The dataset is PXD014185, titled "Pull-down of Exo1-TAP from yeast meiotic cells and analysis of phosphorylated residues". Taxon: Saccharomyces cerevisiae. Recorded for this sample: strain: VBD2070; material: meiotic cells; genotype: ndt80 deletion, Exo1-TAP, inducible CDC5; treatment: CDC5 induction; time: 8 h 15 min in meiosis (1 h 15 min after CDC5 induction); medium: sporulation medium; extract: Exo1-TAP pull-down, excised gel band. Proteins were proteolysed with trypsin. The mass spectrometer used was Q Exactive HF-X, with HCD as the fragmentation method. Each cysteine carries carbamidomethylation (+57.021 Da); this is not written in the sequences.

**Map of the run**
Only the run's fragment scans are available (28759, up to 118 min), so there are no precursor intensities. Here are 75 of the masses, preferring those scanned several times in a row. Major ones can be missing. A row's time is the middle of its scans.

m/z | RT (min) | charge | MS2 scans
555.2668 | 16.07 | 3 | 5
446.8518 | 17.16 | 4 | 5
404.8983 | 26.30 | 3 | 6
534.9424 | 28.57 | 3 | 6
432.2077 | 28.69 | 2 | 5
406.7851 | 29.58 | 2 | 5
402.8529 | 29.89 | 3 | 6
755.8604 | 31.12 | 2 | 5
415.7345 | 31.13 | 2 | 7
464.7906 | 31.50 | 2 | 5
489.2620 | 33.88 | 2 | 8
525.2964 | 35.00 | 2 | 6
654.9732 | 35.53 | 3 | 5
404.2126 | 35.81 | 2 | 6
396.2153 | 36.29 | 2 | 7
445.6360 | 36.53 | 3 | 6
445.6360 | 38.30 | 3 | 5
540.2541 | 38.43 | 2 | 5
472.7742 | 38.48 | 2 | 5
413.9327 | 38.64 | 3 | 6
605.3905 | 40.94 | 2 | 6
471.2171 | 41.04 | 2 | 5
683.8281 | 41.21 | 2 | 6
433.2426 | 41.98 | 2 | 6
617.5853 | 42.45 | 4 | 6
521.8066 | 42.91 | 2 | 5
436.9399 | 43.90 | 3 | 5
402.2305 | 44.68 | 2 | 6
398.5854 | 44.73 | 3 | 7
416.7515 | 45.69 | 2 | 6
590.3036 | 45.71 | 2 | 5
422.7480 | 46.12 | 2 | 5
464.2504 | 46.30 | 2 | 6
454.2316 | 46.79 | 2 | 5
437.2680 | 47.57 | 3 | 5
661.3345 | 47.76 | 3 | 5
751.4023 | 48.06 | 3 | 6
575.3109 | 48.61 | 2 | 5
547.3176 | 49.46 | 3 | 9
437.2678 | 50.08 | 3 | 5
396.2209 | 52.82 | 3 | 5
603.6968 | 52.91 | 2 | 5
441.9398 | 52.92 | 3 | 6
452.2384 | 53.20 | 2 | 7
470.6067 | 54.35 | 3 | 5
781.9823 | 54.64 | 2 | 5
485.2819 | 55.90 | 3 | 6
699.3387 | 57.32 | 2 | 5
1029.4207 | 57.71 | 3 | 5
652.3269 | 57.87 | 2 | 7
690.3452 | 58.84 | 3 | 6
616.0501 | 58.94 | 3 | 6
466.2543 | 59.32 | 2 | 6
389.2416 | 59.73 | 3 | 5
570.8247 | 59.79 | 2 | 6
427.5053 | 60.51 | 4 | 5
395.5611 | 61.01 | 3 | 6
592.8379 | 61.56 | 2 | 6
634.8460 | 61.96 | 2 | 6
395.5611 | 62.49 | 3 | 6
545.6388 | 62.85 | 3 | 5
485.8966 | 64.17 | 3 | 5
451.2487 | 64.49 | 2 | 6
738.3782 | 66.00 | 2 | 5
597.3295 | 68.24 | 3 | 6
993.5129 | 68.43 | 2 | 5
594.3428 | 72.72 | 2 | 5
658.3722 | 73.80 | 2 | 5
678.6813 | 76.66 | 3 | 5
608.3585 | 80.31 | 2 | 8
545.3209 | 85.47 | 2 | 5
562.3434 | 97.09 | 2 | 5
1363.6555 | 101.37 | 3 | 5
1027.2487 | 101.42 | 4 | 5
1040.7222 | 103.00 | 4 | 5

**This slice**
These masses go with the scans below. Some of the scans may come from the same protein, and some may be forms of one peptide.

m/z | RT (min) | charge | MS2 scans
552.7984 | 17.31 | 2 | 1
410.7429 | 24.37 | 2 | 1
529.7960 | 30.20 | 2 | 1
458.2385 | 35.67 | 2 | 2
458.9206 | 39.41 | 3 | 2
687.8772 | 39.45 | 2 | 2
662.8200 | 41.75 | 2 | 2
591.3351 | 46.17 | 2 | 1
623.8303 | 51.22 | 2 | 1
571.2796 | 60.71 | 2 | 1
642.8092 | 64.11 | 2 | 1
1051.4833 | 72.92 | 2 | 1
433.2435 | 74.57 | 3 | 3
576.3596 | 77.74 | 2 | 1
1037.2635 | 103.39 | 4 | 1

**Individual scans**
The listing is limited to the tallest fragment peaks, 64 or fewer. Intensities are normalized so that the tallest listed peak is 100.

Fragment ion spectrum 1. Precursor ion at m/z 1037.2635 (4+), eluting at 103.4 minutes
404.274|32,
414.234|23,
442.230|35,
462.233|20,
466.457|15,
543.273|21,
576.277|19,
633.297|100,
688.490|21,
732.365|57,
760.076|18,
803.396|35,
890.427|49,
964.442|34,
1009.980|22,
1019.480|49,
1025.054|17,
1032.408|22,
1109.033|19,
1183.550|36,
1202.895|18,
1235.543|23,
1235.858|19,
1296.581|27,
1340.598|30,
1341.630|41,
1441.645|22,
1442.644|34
Ion assignments: no ion series assigned
Call: not identified

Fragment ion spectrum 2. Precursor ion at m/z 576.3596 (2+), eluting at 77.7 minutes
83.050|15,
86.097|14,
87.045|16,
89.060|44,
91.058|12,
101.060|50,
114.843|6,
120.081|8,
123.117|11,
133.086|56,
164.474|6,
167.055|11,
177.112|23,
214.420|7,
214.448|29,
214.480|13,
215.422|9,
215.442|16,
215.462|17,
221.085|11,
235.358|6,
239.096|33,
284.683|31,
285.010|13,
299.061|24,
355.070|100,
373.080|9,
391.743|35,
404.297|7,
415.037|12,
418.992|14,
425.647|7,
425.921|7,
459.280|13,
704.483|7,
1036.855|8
Ion assignments: no ion series assigned
Call: none found

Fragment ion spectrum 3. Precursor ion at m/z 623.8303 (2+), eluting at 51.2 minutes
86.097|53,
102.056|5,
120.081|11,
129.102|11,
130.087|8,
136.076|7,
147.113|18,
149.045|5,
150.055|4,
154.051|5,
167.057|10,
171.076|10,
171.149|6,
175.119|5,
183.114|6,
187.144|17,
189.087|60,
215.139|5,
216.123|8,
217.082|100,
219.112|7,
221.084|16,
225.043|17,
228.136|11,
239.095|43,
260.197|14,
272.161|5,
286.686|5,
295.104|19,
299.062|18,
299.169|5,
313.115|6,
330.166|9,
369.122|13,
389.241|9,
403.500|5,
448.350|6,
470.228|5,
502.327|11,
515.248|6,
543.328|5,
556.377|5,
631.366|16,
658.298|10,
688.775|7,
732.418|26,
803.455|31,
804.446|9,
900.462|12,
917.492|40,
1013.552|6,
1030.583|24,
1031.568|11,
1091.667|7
Ion assignments: 147.11 y1 +K, 260.20 y2 +L, 389.24 y3 +E, 502.33 y4 +I, 631.37 y5 +E, 732.42 y6 +T, 803.46 y7 +A, 917.49 y8 +N, 1030.58 y9 +L, 217.08 b2 +SE, 330.17 b3 +L, 515.25 b5 +NA, 129.10 y1-H2O, 130.09 y1-NH3, 900.46 y8-NH3, 1013.55 y9-NH3, 189.09 a2, 228.14 int LN, 86.10 imm. L/I, 102.06 imm. E
Call: SELNATEIELK
How sure: firm

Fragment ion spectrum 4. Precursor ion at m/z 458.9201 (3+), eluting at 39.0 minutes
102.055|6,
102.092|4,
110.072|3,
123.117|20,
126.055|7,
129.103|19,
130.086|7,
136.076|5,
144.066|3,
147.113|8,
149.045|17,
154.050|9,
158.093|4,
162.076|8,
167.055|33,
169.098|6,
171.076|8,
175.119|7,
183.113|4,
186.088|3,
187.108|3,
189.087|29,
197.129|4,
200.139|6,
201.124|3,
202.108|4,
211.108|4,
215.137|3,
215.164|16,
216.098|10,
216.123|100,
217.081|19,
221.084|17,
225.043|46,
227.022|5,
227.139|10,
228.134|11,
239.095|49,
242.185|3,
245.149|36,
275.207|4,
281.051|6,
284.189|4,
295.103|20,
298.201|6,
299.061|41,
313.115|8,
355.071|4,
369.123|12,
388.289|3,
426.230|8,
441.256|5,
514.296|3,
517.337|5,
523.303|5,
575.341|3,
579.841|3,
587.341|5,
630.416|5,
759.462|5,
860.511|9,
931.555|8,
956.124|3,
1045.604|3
Against scan 3, the neutral mass is about 128.09 Da heavier. Shared peaks include scan 3's b2 and y1. Moved by the same mass: that scan's y2 to 388.29 (y3 here), y3 to 517.34 (y4 here), y4 to 630.42 (y5 here), y5 to 759.46 (y6 here), y6 to 860.51 (y7 here).
Ion assignments: 147.11 y1 +K, 275.21 y2 +K, 388.29 y3 +L, 517.34 y4 +E, 630.42 y5 +I, 759.46 y6 +E, 860.51 y7 +T, 931.56 y8 +A, 1045.60 y9 +N, 523.30 y9²⁺, 579.84 y10²⁺ +L, 217.08 b2 +SE, 129.10 y1-H2O, 130.09 y1-NH3, 514.30 y9-H2O²⁺, 189.09 a2, 102.06 imm. E
Call: SELNATEIELKK
How sure: firm

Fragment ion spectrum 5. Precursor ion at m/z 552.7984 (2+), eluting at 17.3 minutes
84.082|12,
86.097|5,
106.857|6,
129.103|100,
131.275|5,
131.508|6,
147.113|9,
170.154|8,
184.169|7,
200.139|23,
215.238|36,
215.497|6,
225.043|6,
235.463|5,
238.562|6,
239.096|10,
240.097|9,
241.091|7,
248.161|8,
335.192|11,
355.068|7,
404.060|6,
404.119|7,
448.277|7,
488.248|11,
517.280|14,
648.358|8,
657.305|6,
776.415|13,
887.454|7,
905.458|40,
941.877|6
Ion assignments: 147.11 y1 +K, 248.16 y2 +T, 335.19 y3 +S, 448.28 y4 +L, 648.36 y6 +AE, 776.42 y7 +Q, 905.46 y8 +E, 517.28 y9²⁺ +K, 200.14 b2 +AK, 129.10 y1-H2O, 887.45 y8-H2O, 84.08 imm. K-NH3, 86.10 imm. L/I
Call: AKEQAELSTK
How sure: firm

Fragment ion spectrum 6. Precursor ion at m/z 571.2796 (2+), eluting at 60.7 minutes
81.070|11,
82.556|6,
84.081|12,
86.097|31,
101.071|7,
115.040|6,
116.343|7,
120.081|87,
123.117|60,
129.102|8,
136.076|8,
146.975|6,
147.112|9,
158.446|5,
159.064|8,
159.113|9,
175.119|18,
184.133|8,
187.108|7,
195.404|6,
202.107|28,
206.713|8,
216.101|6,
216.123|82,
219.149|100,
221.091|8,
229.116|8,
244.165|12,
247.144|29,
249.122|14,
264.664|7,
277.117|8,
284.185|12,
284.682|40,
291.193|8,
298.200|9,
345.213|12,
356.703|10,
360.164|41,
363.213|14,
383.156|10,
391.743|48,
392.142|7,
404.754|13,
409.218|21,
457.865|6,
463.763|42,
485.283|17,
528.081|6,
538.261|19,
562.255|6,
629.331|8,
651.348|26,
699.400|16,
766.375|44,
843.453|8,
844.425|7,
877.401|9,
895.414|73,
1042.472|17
Ion assignments: 175.12 y1 +R, 409.22 y3 +SF, 538.26 y4 +E, 651.35 y5 +I, 766.38 y6 +D, 895.41 y7 +E, 1042.47 y8 +F, 247.14 b2 +VF, 877.40 y7-H2O, 219.15 a2, 229.12 int DI, 249.12 int FE-CO, 277.12 int FE, 392.14 int FED, 86.10 imm. L/I, 120.08 imm. F
Call: VFEDIESFR
How sure: firm

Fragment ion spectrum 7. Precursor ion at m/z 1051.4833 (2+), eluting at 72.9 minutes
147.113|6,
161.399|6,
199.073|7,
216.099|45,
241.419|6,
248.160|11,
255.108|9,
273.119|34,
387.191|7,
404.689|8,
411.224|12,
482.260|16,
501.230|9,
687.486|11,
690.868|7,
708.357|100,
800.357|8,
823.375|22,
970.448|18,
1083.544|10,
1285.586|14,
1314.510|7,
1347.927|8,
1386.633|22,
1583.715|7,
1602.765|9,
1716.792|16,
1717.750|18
Ion assignments: 147.11 y1 +K, 248.16 y2 +T, 411.22 y3 +Y, 482.26 y4 +A, 708.36 y6 +PE, 823.38 y7 +D, 970.45 y8 +F, 1083.54 y9 +I, 1285.59 y11 +SD, 1386.63 y12 +T, 216.10 b2 +NT, 273.12 b3 +G, 501.23 b5 +ID, 1583.72 y14-H2O, 199.07 b2-NH3, 255.11 b3-H2O
Call: NTGIDSQTSDIFDPEAYTK
How sure: firm

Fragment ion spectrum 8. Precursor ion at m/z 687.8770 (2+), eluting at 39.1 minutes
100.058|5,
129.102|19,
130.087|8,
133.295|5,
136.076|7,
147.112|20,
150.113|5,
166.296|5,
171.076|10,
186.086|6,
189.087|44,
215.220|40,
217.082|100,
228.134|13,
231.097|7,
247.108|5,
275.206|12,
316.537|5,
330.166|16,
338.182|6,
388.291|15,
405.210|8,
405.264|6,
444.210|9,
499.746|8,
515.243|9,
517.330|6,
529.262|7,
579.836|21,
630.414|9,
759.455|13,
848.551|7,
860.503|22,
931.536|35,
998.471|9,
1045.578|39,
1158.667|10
Same neutral mass as scan 4, in a different charge state and at about the same time. The peaks in common include scan 4's y2, y3, y4, y5, y6, y7, y8 and y10²⁺.
Ion assignments: 147.11 y1 +K, 275.21 y2 +K, 388.29 y3 +L, 517.33 y4 +E, 630.41 y5 +I, 759.46 y6 +E, 860.50 y7 +T, 931.54 y8 +A, 1045.58 y9 +N, 1158.67 y10 +L, 579.84 y10²⁺, 217.08 b2 +SE, 330.17 b3 +L, 444.21 b4 +N, 515.24 b5 +A, 129.10 y1-H2O, 130.09 y1-NH3, 189.09 a2, 186.09 int NA, 228.13 int LN, 231.10 int TE
Call: SELNATEIELKK
How sure: firm

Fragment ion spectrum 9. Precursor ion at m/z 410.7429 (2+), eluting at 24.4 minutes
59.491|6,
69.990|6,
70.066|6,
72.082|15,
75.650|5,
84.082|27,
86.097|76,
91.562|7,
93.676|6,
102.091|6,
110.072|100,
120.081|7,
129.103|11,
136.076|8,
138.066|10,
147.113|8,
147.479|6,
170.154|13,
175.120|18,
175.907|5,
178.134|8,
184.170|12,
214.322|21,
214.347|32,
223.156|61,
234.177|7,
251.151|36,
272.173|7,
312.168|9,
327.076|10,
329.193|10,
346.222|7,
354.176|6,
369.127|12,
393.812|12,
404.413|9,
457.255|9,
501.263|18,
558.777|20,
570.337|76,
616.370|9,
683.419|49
Ion assignments: 175.12 y1 +R, 272.17 y2 +P, 329.19 y3 +G, 457.26 y4 +Q, 570.34 y5 +L, 683.42 y6 +L, 251.15 b2 +HL, 312.17 y3-NH3, 346.22 b3-H2O, 223.16 a2, 70.07 imm. P, 86.10 imm. L/I, 110.07 imm. H
Call: HLLQGPR
How sure: firm

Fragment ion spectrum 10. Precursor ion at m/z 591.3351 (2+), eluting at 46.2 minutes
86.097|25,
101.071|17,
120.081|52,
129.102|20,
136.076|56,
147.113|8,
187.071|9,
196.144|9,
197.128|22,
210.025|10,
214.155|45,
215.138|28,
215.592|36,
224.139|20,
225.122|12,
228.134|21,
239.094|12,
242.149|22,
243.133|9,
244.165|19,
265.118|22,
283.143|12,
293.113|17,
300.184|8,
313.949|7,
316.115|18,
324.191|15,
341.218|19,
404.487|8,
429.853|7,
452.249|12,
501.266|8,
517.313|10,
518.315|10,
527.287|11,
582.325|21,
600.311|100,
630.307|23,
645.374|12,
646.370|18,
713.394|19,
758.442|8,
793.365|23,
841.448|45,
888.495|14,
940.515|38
Ion assignments: 147.11 y1 +K, 841.45 y8, 940.52 y9 +V, 242.15 b2 +IQ, 341.22 b3 +V, 713.39 b7, 129.10 y1-H2O, 224.14 b2-H2O, 225.12 b2-NH3, 324.19 b3-NH3, 214.16 a2, 582.33 p-H2O²⁺, 86.10 imm. L/I, 101.07 imm. Q
Call: IQVVESGKHGK
How sure: tentative

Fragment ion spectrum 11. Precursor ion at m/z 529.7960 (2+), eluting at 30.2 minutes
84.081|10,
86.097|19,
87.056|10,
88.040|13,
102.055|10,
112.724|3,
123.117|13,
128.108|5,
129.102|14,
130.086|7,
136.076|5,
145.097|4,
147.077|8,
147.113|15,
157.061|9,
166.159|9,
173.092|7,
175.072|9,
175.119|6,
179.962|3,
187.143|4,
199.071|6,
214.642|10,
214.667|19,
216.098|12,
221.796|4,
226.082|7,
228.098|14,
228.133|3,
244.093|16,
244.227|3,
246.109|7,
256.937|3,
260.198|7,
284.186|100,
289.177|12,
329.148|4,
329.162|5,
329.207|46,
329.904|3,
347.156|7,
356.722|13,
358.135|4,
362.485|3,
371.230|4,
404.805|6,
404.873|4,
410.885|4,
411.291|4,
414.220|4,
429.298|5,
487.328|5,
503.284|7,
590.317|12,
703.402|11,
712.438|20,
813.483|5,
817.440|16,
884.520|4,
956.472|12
Ion assignments: 147.11 y1 +K, 260.20 y2 +I, 487.33 y4 +VQ, 712.44 y6 +PQ, 356.72 y6²⁺, 813.48 y7 +T, 884.52 y8 +A, 175.07 b2 +SS, 246.11 b3 +A, 347.16 b4 +T, 129.10 y1-H2O, 130.09 y1-NH3, 371.23 y3-NH3, 157.06 b2-H2O, 228.10 b3-H2O, 329.15 b4-H2O, 147.08 a2, 84.08 imm. K-NH3, 86.10 imm. L/I
Call: SSATPQVQIK
How sure: firm

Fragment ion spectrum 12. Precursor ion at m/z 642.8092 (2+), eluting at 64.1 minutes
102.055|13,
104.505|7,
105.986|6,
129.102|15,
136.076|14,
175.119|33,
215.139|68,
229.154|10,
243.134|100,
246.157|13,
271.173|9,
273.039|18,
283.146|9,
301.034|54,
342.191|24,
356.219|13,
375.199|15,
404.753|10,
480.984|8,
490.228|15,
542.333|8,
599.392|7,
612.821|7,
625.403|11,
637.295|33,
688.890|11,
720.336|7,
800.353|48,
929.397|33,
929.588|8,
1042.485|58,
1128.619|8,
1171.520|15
Ion assignments: 175.12 y1 +R, 246.16 y2 +A, 375.20 y3 +E, 490.23 y4 +D, 637.30 y5 +F, 800.35 y6 +Y, 929.40 y7 +E, 1042.49 y8 +L, 1171.52 y9 +E, 243.13 b2 +IE, 356.22 b3 +L, 215.14 a2, 102.06 imm. E, 136.08 imm. Y
Call: IELEYFDEAR
How sure: firm

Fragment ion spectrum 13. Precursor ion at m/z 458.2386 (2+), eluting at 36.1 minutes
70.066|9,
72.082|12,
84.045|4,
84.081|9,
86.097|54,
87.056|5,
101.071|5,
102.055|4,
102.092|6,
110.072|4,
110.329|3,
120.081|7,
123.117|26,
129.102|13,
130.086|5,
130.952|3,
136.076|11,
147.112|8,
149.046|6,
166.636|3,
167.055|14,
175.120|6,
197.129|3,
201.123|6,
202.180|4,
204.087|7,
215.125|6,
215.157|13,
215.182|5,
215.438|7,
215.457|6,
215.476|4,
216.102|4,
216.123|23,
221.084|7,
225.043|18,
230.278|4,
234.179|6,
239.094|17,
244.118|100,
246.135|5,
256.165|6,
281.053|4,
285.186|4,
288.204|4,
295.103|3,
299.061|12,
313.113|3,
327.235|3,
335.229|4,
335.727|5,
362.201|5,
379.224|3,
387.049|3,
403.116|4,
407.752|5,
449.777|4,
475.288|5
Ion assignments: no ion series assigned
Call: not identified

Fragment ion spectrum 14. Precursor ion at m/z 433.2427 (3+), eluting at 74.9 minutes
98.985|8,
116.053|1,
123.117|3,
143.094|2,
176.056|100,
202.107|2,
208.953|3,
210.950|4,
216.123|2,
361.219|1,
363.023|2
Ion assignments: no ion series assigned
Call: unidentified

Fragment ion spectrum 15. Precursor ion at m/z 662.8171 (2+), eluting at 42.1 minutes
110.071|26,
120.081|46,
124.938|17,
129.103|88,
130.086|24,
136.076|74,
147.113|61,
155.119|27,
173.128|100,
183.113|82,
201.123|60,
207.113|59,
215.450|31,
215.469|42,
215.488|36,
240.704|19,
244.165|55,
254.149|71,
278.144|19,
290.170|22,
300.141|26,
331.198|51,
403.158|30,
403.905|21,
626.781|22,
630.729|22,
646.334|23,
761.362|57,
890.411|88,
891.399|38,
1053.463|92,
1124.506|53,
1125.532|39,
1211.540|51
Ion assignments: 147.11 y1 +K, 244.17 y2 +P, 331.20 y3 +S, 646.33 y6 +DSL, 761.36 y7 +D, 890.41 y8 +E, 1053.46 y9 +Y, 1124.51 y10 +A, 1211.54 y11 +S, 201.12 b2 +LS, 129.10 y1-H2O, 130.09 y1-NH3, 183.11 b2-H2O, 254.15 b3-H2O, 173.13 a2, 136.08 imm. Y
Call: LSAYEDDSLSPK
How sure: firm

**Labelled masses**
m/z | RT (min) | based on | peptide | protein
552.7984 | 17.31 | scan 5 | AKEQAELSTK | EIS1
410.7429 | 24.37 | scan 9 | HLLQGPR | TMA108
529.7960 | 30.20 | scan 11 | SSATPQVQIK | NNK1
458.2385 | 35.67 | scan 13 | unlabelled | -
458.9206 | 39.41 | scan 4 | SELNATEIELKK | EIS1
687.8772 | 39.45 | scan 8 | SELNATEIELKK | EIS1
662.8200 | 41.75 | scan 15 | LSAYEDDSLSPK | TTI1
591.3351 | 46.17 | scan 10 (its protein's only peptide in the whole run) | IQVVESGKHGK (uncertain) | RRP9, if the peptide is right (rests on one peptide)
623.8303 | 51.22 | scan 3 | SELNATEIELK | EIS1
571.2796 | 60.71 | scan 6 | VFEDIESFR | PDR3
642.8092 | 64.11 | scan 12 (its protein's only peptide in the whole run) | IELEYFDEAR | YGL081W (rests on one peptide)
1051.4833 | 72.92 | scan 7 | NTGIDSQTSDIFDPEAYTK | TMA108
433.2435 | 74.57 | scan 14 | unlabelled | -
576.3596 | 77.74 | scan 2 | unlabelled | -
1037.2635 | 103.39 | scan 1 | unlabelled | -

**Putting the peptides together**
- Scans 3, 4, 5 and 8: 3 peptides of Eisosome protein 1 (EIS1, A6ZM93). These scans cover residues 629-638 and 656-667 of its 843 residues.
- Scans 7 and 9: 2 peptides of Protein TMA108 (TMA108, P40462). These scans cover residues 407-425 and 726-732 of its 946 residues.